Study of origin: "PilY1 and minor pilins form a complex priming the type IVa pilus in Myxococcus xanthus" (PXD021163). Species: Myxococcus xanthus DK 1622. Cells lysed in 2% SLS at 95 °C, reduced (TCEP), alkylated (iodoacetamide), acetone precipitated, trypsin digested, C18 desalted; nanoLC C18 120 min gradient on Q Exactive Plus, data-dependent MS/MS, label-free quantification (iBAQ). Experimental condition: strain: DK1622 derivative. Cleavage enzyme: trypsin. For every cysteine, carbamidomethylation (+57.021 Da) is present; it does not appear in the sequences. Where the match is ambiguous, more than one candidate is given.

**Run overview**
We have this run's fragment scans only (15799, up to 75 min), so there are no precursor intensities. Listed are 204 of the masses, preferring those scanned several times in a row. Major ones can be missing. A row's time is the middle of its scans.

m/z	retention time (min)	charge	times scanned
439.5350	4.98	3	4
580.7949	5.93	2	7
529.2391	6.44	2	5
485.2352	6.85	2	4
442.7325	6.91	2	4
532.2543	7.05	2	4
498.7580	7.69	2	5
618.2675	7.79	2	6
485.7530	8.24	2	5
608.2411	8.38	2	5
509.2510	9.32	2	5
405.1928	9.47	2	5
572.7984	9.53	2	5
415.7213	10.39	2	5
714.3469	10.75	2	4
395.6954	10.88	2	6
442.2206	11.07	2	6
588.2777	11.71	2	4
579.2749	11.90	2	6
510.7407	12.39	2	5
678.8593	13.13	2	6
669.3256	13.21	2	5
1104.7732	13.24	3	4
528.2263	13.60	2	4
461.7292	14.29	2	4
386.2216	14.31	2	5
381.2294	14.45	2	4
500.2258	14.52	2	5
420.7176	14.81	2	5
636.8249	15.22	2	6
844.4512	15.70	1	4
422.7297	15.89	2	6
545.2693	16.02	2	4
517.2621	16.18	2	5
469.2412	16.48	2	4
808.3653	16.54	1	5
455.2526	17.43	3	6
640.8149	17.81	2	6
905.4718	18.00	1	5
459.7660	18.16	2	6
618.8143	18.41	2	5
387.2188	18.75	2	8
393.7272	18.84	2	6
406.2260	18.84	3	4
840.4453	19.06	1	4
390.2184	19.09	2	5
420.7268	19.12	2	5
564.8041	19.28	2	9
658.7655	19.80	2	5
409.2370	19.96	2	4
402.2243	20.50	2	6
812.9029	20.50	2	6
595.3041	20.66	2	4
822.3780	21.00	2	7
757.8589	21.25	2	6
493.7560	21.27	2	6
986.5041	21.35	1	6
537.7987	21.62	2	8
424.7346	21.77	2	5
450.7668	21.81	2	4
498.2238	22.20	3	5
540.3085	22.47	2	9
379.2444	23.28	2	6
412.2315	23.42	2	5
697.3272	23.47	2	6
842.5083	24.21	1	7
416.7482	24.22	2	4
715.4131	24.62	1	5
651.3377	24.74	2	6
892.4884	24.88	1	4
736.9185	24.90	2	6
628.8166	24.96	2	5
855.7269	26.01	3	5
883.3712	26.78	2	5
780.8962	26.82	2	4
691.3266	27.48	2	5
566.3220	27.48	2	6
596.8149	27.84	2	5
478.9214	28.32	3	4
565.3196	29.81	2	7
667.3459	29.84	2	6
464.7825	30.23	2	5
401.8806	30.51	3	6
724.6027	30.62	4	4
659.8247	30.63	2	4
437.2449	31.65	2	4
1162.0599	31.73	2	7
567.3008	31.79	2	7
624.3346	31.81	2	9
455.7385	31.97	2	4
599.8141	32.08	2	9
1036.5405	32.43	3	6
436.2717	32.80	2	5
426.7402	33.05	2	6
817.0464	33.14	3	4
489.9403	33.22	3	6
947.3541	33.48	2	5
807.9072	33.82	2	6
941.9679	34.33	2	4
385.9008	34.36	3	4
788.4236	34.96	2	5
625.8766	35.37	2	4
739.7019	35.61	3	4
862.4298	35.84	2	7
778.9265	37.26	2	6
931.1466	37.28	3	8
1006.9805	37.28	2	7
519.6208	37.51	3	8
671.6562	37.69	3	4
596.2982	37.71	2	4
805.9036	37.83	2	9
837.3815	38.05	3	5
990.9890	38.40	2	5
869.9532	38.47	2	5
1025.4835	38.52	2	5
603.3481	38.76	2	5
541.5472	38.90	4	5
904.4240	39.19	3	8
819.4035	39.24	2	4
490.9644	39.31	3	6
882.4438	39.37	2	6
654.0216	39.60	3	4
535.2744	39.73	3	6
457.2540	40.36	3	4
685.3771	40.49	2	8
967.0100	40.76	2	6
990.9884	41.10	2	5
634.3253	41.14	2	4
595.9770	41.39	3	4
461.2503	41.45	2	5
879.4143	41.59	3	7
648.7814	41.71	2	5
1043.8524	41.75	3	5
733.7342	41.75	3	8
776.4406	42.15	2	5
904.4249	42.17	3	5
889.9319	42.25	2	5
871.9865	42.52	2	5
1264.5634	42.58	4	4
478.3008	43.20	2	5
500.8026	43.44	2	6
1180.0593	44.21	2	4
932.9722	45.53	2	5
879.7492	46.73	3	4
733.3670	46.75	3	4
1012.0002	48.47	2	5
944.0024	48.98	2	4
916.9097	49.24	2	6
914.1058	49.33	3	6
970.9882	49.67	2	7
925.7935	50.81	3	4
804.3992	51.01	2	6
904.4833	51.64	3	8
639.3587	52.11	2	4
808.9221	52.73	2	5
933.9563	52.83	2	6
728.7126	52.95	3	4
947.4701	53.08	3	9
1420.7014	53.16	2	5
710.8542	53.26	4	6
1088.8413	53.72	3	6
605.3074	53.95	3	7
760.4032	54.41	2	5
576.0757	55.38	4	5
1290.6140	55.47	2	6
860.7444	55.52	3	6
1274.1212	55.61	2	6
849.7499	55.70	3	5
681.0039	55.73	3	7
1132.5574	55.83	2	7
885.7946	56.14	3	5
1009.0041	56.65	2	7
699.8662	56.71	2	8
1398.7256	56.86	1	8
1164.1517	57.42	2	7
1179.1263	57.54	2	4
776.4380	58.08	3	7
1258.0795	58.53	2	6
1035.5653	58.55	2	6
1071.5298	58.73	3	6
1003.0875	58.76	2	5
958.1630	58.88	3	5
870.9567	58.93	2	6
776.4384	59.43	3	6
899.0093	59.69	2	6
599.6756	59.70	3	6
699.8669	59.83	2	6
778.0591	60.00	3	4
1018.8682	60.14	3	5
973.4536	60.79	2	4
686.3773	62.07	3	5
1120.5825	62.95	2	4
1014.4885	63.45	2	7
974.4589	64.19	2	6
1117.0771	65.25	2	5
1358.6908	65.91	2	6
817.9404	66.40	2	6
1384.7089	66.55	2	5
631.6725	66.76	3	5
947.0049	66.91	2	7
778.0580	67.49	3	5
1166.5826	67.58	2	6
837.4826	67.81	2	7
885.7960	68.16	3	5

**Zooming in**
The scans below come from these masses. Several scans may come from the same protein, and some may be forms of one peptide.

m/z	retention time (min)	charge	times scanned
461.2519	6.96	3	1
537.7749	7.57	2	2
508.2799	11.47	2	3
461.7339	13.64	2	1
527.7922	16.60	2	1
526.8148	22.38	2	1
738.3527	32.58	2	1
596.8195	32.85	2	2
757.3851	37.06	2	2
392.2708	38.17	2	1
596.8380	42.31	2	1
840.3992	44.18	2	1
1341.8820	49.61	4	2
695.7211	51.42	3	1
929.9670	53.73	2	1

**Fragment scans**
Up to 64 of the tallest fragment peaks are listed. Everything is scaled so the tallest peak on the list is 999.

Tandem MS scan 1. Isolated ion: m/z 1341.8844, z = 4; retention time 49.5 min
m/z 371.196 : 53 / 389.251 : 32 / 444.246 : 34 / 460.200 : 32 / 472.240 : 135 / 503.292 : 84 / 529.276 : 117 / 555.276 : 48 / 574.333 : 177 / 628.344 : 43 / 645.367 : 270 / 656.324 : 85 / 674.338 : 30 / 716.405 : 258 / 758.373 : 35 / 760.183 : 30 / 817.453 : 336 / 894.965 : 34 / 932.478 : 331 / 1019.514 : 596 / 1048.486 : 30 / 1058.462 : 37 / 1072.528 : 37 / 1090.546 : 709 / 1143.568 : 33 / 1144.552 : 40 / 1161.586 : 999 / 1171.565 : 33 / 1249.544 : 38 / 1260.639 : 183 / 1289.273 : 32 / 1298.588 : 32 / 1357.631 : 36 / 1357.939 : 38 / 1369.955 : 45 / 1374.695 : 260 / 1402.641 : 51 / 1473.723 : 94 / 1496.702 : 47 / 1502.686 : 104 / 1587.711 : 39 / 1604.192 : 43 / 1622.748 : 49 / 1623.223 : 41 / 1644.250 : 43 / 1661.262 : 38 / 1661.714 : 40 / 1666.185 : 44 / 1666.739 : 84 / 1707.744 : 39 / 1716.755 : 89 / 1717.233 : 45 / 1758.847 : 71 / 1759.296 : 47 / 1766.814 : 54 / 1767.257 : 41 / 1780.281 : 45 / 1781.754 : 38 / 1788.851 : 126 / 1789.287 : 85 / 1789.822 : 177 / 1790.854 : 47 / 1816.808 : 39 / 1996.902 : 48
Explained peaks: nothing assigned
Assignment: no confident match

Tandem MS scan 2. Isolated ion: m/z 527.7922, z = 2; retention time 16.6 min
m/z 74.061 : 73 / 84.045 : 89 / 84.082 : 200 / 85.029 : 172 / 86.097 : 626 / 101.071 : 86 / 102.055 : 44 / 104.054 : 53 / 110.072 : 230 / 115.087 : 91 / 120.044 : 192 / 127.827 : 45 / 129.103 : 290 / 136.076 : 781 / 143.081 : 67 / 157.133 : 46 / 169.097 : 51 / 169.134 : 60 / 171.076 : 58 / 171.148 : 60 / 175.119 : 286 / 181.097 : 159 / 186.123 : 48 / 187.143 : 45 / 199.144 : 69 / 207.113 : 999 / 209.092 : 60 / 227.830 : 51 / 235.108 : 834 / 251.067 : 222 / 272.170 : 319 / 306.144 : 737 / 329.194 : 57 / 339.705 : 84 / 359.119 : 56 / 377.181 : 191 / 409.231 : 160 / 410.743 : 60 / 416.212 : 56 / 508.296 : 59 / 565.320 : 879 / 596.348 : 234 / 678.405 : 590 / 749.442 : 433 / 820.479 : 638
Explained peaks: 86.10 imm. L/I | 110.07 imm. H | 115.09 int. AA-CO | 136.08 imm. Y | 143.08 int. AA | 175.12 y1 | 207.11 a2 | 235.11 b2 | 272.17 y2 | 306.14 b3 | 339.71 y6 2+ | 377.18 b4 | 409.23 y3 | 410.74 y8 2+ | 508.30 y4 | 565.32 y5 | 678.41 y6 | 749.44 y7 | 820.48 y8
Assignment: AYAALGVHPR, secure

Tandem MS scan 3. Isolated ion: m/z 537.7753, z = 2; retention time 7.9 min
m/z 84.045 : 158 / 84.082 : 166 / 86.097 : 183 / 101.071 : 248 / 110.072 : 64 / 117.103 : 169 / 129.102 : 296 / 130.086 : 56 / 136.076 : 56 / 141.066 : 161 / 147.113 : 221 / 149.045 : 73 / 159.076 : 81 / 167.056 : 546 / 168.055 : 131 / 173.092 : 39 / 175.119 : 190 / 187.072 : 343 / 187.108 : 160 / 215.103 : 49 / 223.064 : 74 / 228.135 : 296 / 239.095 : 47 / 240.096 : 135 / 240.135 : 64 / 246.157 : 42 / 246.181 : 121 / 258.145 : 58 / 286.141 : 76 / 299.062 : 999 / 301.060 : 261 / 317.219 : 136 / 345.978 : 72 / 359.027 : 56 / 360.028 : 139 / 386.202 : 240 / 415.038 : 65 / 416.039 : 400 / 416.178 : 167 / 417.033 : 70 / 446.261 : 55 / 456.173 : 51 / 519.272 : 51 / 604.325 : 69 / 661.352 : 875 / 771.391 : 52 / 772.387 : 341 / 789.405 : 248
Explained peaks: 84.05 imm. E-H2O | 84.08 imm. K-NH3 | 101.07 imm. Q | 129.10 y1-H2O | 130.09 y1-NH3 | 147.11 y1 | 159.08 a2 | 187.07 b2 | 246.18 y2 | 258.15 a3 | 286.14 b3 | 317.22 y3 | 386.20 y8-H2O 2+ | 446.26 y4 | 604.33 y6 | 661.35 y7 | 772.39 y8-NH3 | 789.41 y8
Assignment: ADVQGSAEAVK, secure

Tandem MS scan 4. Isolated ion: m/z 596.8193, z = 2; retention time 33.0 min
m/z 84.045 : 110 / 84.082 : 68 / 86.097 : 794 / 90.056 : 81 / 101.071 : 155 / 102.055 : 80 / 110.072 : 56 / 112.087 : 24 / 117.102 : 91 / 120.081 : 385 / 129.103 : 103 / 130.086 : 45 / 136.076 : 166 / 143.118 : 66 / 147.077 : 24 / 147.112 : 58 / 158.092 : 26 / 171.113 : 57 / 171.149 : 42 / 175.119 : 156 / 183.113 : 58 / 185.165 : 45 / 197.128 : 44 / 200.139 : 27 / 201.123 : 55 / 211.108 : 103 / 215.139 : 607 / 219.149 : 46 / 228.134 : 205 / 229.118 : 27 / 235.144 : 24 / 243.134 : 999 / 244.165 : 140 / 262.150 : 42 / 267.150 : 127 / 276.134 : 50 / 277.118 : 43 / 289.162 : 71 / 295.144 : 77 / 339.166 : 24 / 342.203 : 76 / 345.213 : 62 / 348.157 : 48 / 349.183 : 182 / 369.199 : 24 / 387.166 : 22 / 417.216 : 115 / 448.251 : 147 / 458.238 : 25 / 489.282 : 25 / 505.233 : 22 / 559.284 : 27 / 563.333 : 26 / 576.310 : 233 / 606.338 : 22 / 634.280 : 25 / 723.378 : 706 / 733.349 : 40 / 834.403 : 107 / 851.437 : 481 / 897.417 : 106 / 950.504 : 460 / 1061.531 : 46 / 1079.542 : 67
Explained peaks: 84.05 imm. E-H2O | 86.10 imm. L/I | 101.07 imm. Q | 102.06 imm. E | 112.09 imm. R-NH3 | 120.08 imm. F | 158.09 y1-NH3 | 175.12 y1 | 200.14 int. VQ-CO | 201.12 int. EV-CO | 211.11 int. EV-H2O | 215.14 a2 | 228.13 int. VQ | 229.12 int. EV | 243.13 b2 | 262.15 y2 | 276.13 int. QF | 342.20 b3 | 349.18 y3 | 417.22 y7-H2O 2+ | 448.25 y4 | 559.28 y5-NH3 | 576.31 y5 | 723.38 y6 | 834.40 y7-NH3 | 851.44 y7 | 950.50 y8 | 1061.53 y9-H2O | 1079.54 y9
Assignment: LEVQFQVSSR, secure

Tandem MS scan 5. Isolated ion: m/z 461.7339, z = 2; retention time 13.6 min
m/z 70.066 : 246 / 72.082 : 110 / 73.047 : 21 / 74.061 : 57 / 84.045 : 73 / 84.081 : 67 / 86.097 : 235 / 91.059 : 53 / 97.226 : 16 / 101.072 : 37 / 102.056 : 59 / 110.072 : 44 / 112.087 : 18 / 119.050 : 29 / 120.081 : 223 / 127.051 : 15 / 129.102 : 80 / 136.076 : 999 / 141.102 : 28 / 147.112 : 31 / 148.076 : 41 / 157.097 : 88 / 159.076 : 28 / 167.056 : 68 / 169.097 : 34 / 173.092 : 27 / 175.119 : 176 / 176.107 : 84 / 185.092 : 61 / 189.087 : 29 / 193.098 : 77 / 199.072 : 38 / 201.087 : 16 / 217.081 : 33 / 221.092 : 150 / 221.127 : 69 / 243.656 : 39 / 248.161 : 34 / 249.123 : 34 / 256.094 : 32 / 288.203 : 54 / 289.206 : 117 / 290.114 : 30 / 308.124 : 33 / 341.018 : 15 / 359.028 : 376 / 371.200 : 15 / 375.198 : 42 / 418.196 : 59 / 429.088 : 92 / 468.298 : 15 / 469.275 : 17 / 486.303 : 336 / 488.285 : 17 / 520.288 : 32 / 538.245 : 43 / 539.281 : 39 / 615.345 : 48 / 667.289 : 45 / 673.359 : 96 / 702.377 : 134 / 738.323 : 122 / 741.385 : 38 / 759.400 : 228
Explained peaks: 70.07 imm. P | 74.06 imm. T | 84.05 imm. E-H2O | 86.10 imm. L/I | 102.06 imm. E | 112.09 imm. R-NH3 | 136.08 imm. Y | 175.12 y1 | 189.09 int. SE-CO | 193.10 a2 | 199.07 int. SE-H2O | 217.08 int. SE | 221.09 b2 | 243.66 y4 2+ | 288.20 y2 | 290.11 b3-H2O | 308.12 b3 | 371.20 y7-H2O 2+ | 468.30 y4-H2O | 469.28 y4-NH3 | 486.30 y4 | 615.35 y5 | 702.38 y6 | 741.39 y7-H2O | 759.40 y7
Assignment: YGSEPTLR, secure

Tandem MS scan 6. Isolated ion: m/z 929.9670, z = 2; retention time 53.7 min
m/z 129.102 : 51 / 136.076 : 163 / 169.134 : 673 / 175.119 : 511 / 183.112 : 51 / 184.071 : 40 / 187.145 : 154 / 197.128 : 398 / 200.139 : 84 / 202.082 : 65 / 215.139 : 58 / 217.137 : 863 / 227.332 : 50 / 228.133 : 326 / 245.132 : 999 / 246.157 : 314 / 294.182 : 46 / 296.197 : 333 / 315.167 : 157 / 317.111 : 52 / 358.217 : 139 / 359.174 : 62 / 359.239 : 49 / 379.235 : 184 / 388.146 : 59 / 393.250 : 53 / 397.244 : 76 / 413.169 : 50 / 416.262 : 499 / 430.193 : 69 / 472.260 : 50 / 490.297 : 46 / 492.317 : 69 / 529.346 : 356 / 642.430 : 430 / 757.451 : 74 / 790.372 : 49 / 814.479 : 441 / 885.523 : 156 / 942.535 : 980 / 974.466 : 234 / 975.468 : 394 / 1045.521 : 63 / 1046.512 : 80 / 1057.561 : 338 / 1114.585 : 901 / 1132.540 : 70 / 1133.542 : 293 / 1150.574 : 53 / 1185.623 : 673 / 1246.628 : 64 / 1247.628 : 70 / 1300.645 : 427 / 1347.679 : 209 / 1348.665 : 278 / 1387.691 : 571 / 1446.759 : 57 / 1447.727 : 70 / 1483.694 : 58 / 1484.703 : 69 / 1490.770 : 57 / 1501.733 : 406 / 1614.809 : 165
Explained peaks: 175.12 y1 | 184.07 int. NS-H2O | 200.14 int. LN-CO | 202.08 int. NS | 217.14 a2 | 228.13 int. LN | 245.13 b2 | 246.16 y2 | 315.17 int. LNS | 317.11 int. NSD | 358.22 b3 | 359.17 int. MLN | 359.24 y3 | 388.15 int. NSDA | 416.26 y4 | 430.19 int. LNSD | 472.26 b4 | 529.35 y5 | 642.43 y6 | 757.45 y7 | 814.48 y8 | 885.52 y9 | 942.54 y10 | 1057.56 y11 | 1114.59 y12 | 1185.62 y13 | 1300.65 y14 | 1387.69 y15 | 1484.70 y16-NH3 | 1501.73 y16 | 1614.81 y17
Assignment: LMLNSDAGDGAGDILGLAR, secure

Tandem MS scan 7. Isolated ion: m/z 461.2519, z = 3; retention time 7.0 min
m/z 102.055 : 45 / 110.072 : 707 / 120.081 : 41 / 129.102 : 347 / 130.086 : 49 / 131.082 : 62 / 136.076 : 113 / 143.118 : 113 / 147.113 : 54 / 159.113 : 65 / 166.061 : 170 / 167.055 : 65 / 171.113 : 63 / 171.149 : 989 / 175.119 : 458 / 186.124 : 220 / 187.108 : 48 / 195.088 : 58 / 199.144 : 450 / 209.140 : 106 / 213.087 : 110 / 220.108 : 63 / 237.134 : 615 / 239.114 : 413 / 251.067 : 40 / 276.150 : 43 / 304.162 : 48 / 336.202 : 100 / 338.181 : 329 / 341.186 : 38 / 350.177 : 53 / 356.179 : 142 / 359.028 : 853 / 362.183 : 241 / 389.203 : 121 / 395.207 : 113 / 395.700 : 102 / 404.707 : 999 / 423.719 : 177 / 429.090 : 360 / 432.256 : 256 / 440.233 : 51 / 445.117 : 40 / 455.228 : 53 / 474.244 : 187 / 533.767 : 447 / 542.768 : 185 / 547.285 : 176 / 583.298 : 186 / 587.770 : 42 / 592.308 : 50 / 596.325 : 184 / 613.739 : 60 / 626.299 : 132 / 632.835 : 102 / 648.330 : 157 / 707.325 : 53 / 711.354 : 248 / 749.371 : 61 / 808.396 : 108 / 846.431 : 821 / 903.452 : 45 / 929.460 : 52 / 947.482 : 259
Explained peaks: 102.06 imm. E | 110.07 imm. H | 171.15 a2 | 175.12 y1 | 199.14 b2 | 209.14 int. VH-CO | 237.13 int. VH | 239.11 int. HT | 304.16 y2 | 336.20 int. VVH | 338.18 int. VHT | 362.18 y9 3+ | 395.21 y10 3+ | 423.72 y7 2+ | 432.26 y3 | 474.24 y8 2+ | 533.77 y9-H2O 2+ | 542.77 y9 2+ | 547.29 y4 | 583.30 y10-H2O 2+ | 592.31 y10 2+ | 632.84 y11-H2O 2+ | 648.33 y5 | 749.37 y6 | 846.43 y7 | 929.46 y8-H2O | 947.48 y8
Assignment: VVVHTPTTDKER, secure

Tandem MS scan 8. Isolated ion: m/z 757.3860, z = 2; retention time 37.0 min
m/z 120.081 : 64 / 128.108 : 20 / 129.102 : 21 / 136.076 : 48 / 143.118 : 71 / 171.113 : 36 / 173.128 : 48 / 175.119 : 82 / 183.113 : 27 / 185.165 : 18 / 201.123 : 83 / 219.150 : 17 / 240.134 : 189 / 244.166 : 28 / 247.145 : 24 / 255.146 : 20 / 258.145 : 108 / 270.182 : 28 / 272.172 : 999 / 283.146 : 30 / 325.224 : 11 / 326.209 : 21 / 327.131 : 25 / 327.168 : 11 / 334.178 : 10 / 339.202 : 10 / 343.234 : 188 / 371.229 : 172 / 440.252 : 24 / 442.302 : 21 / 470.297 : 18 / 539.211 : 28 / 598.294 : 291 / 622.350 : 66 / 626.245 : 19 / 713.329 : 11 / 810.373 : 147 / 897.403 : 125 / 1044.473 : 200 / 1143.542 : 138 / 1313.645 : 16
Explained peaks: 120.08 imm. F | 143.12 int. GI-CO | 171.11 int. GI | 173.13 a2 | 175.12 y1 | 183.11 b2-H2O | 201.12 b2 | 219.15 int. VF-CO | 240.13 b3-H2O | 247.15 int. VF | 255.15 y2-NH3 | 258.15 b3 | 270.18 int. GIV | 272.17 y2 | 327.13 int. DPN | 334.18 int. VFS | 343.23 a4 | 371.23 b4 | 442.30 a5 | 470.30 b5 | 539.21 int. PDPND | 598.29 y5 | 810.37 y7 | 897.40 y8 | 1044.47 y9 | 1143.54 y10 | 1313.65 y12
Assignment: VTGIVFSPDPNDPR, secure

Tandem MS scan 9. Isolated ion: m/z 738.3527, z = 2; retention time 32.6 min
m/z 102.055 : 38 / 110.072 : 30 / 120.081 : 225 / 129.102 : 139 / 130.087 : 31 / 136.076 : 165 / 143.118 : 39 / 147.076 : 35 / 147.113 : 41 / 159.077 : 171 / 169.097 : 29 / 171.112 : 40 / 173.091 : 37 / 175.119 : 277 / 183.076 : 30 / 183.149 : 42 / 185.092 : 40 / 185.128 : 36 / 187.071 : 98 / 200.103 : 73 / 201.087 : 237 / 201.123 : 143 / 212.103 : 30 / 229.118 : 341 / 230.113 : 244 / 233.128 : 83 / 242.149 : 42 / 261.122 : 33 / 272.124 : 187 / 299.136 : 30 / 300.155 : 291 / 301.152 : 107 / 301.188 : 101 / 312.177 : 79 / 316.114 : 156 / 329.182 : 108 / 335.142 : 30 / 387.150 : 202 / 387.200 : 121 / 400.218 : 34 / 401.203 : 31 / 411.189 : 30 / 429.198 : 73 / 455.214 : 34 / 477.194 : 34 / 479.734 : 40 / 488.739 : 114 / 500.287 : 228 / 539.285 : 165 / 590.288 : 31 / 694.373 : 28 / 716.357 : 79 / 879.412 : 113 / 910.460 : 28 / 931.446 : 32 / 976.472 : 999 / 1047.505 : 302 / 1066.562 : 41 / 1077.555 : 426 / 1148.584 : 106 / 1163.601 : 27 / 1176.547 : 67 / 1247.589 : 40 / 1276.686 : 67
Explained peaks: 102.06 imm. E | 136.08 imm. Y | 159.08 int. DA-CO | 169.10 int. AP | 173.09 int. AE-CO | 175.12 y1 | 183.08 int. AE-H2O | 187.07 int. DA | 201.09 int. AE | 201.12 a2 | 229.12 b2 | 233.13 int. PY-CO | 261.12 int. PY | 272.12 int. AEA | 300.16 b3 | 316.11 int. DAE | 387.15 int. DAEA | 387.20 y3 | 401.20 a4 | 411.19 b4-H2O | 429.20 b4 | 477.19 int. PYTD | 479.73 y8-H2O 2+ | 488.74 y8 2+ | 500.29 y4 | 716.36 y6 | 879.41 y7 | 976.47 y8 | 1047.51 y9 | 1176.55 y10 | 1247.59 y11
Assignment: LDAEAPYTDLPDR, secure

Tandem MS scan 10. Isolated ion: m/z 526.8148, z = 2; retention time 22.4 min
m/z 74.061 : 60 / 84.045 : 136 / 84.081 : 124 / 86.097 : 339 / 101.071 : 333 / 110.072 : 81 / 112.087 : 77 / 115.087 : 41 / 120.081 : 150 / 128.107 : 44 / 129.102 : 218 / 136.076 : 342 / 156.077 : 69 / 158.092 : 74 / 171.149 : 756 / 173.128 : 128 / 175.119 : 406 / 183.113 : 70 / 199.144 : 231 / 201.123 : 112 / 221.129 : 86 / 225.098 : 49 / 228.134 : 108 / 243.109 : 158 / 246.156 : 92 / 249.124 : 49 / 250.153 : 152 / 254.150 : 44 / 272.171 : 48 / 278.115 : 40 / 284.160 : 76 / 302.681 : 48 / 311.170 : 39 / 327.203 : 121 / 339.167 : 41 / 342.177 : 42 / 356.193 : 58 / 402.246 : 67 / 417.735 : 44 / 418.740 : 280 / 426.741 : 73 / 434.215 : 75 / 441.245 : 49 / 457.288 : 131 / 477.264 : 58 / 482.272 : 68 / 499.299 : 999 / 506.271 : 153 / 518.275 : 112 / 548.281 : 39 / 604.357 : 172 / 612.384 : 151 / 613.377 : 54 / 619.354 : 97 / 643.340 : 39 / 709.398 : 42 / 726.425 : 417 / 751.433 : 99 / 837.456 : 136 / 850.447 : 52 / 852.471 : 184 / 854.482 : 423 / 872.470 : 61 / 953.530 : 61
Explained peaks: 84.05 imm. Q-NH3 | 86.10 imm. L/I | 101.07 imm. Q | 112.09 imm. R-NH3 | 158.09 y1-NH3 | 171.15 a2 | 175.12 y1 | 199.14 b2 | 228.13 int. VQ | 243.11 int. QN | 246.16 y2 | 250.15 y5 2+ | 254.15 int. PGV | 327.20 b3 | 342.18 int. VQN | 356.19 int. QNL | 402.25 y4 | 441.25 b4 | 482.27 y5-NH3 | 499.30 y5 | 612.38 y6 | 709.40 y7-NH3 | 726.43 y7 | 837.46 y8-NH3 | 854.48 y8
Assignment: VVQNLPGVAR, secure

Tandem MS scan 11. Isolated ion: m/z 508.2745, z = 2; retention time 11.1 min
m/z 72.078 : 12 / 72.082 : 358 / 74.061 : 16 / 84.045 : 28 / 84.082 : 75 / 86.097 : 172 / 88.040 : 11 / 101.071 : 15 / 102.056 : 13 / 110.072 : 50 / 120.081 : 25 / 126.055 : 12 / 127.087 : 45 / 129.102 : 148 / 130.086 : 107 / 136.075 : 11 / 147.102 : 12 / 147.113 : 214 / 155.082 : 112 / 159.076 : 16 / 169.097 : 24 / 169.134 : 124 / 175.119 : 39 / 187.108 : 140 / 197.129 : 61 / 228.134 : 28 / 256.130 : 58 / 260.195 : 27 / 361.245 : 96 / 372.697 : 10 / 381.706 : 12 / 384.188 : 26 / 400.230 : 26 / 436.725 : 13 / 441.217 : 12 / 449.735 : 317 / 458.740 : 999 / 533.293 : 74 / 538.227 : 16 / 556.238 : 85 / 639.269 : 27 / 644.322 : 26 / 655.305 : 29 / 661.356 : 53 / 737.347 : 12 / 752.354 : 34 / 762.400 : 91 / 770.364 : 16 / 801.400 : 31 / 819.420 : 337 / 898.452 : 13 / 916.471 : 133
Explained peaks: 72.08 imm. V | 74.06 imm. T | 84.05 imm. Q-NH3 | 84.08 imm. K-NH3 | 86.10 imm. L/I | 88.04 imm. D | 101.07 imm. Q | 127.09 int. PG-CO | 129.10 y1-H2O | 130.09 y1-NH3 | 147.11 y1 | 155.08 int. PG | 159.08 int. GT | 169.13 a2 | 197.13 b2 | 256.13 int. PGT | 260.20 y2 | 361.25 y3 | 372.70 y7-H2O 2+ | 381.71 y7 2+ | 384.19 int. PGTQ | 449.74 y9-H2O 2+ | 458.74 y9 2+ | 533.29 y5 | 556.24 int. PGTQGD | 644.32 y6-NH3 | 655.31 b7 | 661.36 y6 | 762.40 y7 | 819.42 y8 | 916.47 y9
Assignment: VPGTQGDTLK, secure

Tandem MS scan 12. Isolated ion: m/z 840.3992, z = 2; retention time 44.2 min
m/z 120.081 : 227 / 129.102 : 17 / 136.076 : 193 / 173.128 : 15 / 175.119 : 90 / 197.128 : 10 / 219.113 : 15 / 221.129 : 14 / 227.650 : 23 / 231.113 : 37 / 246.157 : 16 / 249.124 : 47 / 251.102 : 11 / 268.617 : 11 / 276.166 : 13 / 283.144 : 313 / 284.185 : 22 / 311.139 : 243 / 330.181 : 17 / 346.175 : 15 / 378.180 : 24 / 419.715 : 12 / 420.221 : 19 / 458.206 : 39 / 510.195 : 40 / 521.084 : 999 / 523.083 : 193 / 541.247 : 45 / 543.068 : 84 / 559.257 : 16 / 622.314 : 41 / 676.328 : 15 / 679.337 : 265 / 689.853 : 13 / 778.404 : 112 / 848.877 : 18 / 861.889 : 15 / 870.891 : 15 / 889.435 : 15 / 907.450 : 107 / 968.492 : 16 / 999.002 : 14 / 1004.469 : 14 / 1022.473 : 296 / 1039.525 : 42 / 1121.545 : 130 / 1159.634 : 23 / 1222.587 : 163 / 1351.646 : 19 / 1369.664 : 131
Explained peaks: 120.08 imm. F | 136.08 imm. Y | 175.12 y1 | 221.13 int. FT-CO | 231.11 int. FT-H2O | 249.12 int. FT | 276.17 y2 | 283.14 a2 | 311.14 b2 | 346.18 y3-NH3 | 420.22 y4 | 458.21 b3 | 541.25 b4-H2O | 559.26 b4 | 622.31 y6 | 676.33 y13-H2O 2+ | 679.34 y7 | 778.40 y8 | 889.44 y9-H2O | 907.45 y9 | 1004.47 y10-H2O | 1022.47 y10 | 1121.55 y11 | 1222.59 y12 | 1351.65 y13-H2O | 1369.66 y13
Assignment: YFFTVDEVGTTGSTR, secure

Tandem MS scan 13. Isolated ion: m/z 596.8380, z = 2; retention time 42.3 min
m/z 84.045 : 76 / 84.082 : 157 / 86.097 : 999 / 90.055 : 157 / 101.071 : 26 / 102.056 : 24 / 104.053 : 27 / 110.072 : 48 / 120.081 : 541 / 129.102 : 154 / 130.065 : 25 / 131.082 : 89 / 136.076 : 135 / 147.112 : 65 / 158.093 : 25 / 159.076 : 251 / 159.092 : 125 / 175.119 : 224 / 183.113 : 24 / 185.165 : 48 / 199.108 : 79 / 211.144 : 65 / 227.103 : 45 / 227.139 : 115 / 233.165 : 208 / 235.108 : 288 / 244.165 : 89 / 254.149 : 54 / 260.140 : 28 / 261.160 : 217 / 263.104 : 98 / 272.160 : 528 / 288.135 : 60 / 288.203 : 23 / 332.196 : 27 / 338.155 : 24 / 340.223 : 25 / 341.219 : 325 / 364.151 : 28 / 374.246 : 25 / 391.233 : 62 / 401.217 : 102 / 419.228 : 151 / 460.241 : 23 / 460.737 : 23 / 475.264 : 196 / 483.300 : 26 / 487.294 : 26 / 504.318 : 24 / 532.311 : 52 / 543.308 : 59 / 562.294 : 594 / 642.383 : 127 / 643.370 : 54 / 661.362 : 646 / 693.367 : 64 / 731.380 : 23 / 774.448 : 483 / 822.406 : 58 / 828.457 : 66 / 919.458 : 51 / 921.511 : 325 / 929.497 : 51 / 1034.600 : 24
Explained peaks: 86.10 imm. L/I | 120.08 imm. F | 131.08 a2 | 158.09 y1-NH3 | 159.08 b2 | 175.12 y1 | 233.17 int. LF-CO | 244.17 a3 | 254.15 b3-H2O | 261.16 int. LF | 272.16 b3 | 332.20 int. ALF | 374.25 int. LFL | 391.23 a4 | 401.22 b4-H2O | 419.23 b4 | 475.26 y5 | 504.32 a5 | 532.31 b5 | 562.29 y6 | 661.36 y7 | 774.45 y8 | 828.46 b9-H2O | 921.51 y9 | 1034.60 y10
Assignment: SALFLVSGATAR, secure

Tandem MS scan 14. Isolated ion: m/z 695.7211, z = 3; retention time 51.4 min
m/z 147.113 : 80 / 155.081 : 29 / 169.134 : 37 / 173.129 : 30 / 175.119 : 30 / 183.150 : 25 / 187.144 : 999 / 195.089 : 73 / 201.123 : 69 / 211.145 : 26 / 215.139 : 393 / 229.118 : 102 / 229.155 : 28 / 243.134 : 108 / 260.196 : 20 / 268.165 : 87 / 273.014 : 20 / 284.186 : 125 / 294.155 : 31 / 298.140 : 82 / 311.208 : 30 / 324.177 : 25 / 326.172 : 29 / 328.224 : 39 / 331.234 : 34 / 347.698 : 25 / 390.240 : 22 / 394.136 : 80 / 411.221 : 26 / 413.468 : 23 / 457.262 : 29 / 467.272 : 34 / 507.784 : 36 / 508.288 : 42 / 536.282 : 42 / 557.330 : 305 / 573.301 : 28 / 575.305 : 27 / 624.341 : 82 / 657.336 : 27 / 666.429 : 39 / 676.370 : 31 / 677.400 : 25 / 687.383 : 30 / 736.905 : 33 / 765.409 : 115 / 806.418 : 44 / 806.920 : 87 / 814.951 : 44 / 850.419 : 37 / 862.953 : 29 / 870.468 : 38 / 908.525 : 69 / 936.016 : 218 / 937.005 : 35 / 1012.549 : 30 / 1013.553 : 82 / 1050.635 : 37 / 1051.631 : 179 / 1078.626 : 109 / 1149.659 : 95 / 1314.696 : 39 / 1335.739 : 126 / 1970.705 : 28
Explained peaks: 147.11 y1 | 187.14 a2 | 195.09 int. GH | 201.12 int. EV-CO | 215.14 b2 | 229.12 int. EV | 243.13 int. LE | 260.20 y2 | 294.16 int. VGH | 298.14 int. PEA | 328.22 b3 | 331.23 y3 | 347.70 y6 2+ | 411.22 int. PEAL | 457.26 b4 | 557.33 y5 | 624.34 y17 3+ | 676.37 y6-H2O | 687.38 b13-H2O 2+ | 736.91 y13 2+ | 765.41 y14 2+ | 814.95 y15 2+ | 870.47 y16-H2O 2+ | 908.53 y8 | 936.02 y17 2+ | 1078.63 y10 | 1149.66 y11 | 1335.74 y12
Assignment: TILEVGHWAGLTLHPEALK, secure

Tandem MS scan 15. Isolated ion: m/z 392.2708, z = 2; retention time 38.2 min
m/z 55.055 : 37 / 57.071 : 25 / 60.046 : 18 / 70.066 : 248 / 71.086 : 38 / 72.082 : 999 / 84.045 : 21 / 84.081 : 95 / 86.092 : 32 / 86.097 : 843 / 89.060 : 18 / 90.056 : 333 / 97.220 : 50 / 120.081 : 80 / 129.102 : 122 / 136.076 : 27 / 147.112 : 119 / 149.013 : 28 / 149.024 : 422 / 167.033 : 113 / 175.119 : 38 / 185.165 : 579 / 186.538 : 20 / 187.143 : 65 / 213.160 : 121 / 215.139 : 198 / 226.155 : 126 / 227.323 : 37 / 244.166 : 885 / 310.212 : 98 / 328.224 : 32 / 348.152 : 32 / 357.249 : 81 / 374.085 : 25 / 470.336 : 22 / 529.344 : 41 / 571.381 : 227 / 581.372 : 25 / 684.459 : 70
Explained peaks: 70.07 imm. P | 72.08 imm. V | 84.08 imm. K-NH3 | 86.10 imm. L/I | 129.10 y1-H2O | 147.11 y1 | 185.17 a2 | 187.14 int. LT-CO | 213.16 b2 | 215.14 int. LT | 226.16 y2-H2O | 244.17 y2 | 310.21 int. LTL-H2O | 328.22 int. LTL | 357.25 y3 | 470.34 y4 | 571.38 y5 | 684.46 y6
Assignment: VLTLLPK, secure

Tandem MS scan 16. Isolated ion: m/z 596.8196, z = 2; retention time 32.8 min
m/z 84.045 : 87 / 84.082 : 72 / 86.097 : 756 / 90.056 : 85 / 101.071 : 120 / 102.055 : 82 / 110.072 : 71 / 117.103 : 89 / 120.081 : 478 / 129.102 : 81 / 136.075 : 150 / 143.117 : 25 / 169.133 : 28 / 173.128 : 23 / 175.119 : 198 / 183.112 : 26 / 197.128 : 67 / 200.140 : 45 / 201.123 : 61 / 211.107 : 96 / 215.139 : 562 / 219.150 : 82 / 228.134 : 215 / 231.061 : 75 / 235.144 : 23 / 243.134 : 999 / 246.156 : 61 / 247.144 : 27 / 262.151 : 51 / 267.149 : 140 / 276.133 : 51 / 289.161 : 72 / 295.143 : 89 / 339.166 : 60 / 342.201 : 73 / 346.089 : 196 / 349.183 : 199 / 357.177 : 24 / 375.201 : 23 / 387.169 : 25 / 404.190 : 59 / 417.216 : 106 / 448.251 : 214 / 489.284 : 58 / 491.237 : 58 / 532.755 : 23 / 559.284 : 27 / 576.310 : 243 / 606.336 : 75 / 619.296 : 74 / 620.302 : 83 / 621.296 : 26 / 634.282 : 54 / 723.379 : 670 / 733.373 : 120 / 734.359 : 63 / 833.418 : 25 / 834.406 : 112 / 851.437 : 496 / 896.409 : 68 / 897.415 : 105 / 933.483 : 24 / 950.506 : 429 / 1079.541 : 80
Same precursor as scan 4 and at about the same time. The peaks in common include scan 4's y2, y3, y4, y5, y6, y7, y8 and y9.
Explained peaks: 84.05 imm. E-H2O | 86.10 imm. L/I | 101.07 imm. Q | 102.06 imm. E | 120.08 imm. F | 175.12 y1 | 200.14 int. VQ-CO | 215.14 a2 | 228.13 int. VQ | 243.13 b2 | 262.15 y2 | 276.13 int. QF | 339.17 int. EVQ-H2O | 342.20 b3 | 349.18 y3 | 357.18 int. EVQ | 375.20 int. VQF | 404.19 int. QFQ | 417.22 y7-H2O 2+ | 448.25 y4 | 559.28 y5-NH3 | 576.31 y5 | 723.38 y6 | 834.41 y7-NH3 | 851.44 y7 | 933.48 y8-NH3 | 950.51 y8 | 1079.54 y9
Assignment: LEVQFQVSSR, secure

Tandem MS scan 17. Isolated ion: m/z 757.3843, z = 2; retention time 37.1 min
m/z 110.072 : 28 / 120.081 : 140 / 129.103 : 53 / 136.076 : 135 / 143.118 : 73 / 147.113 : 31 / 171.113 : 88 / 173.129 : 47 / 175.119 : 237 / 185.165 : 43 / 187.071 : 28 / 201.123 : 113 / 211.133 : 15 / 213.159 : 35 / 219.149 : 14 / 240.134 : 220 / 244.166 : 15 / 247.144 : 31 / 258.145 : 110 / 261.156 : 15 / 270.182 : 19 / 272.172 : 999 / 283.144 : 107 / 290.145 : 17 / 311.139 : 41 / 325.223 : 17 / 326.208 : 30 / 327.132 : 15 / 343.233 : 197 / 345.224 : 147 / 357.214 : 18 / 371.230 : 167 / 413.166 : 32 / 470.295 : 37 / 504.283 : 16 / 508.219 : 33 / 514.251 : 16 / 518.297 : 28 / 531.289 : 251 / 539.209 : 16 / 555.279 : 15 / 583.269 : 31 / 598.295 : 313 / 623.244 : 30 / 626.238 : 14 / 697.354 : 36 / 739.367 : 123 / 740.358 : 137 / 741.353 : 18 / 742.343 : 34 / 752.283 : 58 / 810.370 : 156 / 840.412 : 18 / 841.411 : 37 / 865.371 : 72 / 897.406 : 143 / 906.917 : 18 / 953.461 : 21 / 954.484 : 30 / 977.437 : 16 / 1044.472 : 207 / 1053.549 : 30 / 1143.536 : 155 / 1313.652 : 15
The same precursor as scan 8 and at about the same time. Recurring here: that scan's y1, y2, y5, y7, y8, y9, y10 and y12.
Explained peaks: 120.08 imm. F | 143.12 int. GI-CO | 171.11 int. GI | 173.13 a2 | 175.12 y1 | 185.17 int. IV-CO | 201.12 b2 | 213.16 int. IV | 219.15 int. VF-CO | 240.13 b3-H2O | 247.14 int. VF | 258.15 b3 | 270.18 int. GIV | 272.17 y2 | 327.13 int. DPN | 343.23 a4 | 371.23 b4 | 470.30 b5 | 539.21 int. PDPND | 598.30 y5 | 810.37 y7 | 897.41 y8 | 1044.47 y9 | 1143.54 y10 | 1313.65 y12
Assignment: VTGIVFSPDPNDPR, secure

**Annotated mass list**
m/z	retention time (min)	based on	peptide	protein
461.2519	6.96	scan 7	VVVHTPTTDKER	Hydrolase, TatD family (Q1DCI4)
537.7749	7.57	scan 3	ADVQGSAEAVK	infB
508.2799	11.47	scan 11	VPGTQGDTLK	TonB family protein (Q1DE06)
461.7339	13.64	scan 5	YGSEPTLR	Membrane protein (Q1D520)
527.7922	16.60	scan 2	AYAALGVHPR	Hydrolase, TatD family (Q1DCI4)
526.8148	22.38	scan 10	VVQNLPGVAR	TonB family protein (Q1DE06)
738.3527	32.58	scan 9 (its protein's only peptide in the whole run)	LDAEAPYTDLPDR	Uncharacterized protein (Q1DBV8) (rests on one peptide)
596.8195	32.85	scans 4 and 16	LEVQFQVSSR	Mce family protein (Q1DFP1)
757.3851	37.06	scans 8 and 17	VTGIVFSPDPNDPR	Mce family protein (Q1DFP1)
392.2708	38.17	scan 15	VLTLLPK	Uncharacterized protein (Q1D615)
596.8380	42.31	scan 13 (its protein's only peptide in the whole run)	SALFLVSGATAR	NADH-ubiquinone/plastoquinone oxidoreductase family protein (Q1D5N2) (rests on one peptide)
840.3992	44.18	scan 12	YFFTVDEVGTTGSTR	Uncharacterized protein (Q1DAK7)
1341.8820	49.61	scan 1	not assigned	-
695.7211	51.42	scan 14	TILEVGHWAGLTLHPEALK	Hydrolase, TatD family (Q1DCI4)
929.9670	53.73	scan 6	LMLNSDAGDGAGDILGLAR	Hydrolase, TatD family (Q1DCI4)

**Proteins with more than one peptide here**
- Scans 2, 6, 7 and 14: 4 peptides of Hydrolase, TatD family (MXAN_1382, Q1DCI4). These scans cover residues 70-79, 135-146, 177-195 and 211-229 of its 260 residues.
- Scans 4, 8, 16 and 17: 2 peptides of Mce family protein (MXAN_0251, Q1DFP1). These scans cover residues 74-97 of its 402 residues.
- Scans 10 and 11: 2 peptides of TonB family protein (MXAN_0856, Q1DE06). These scans cover residues 254-273 of its 871 residues.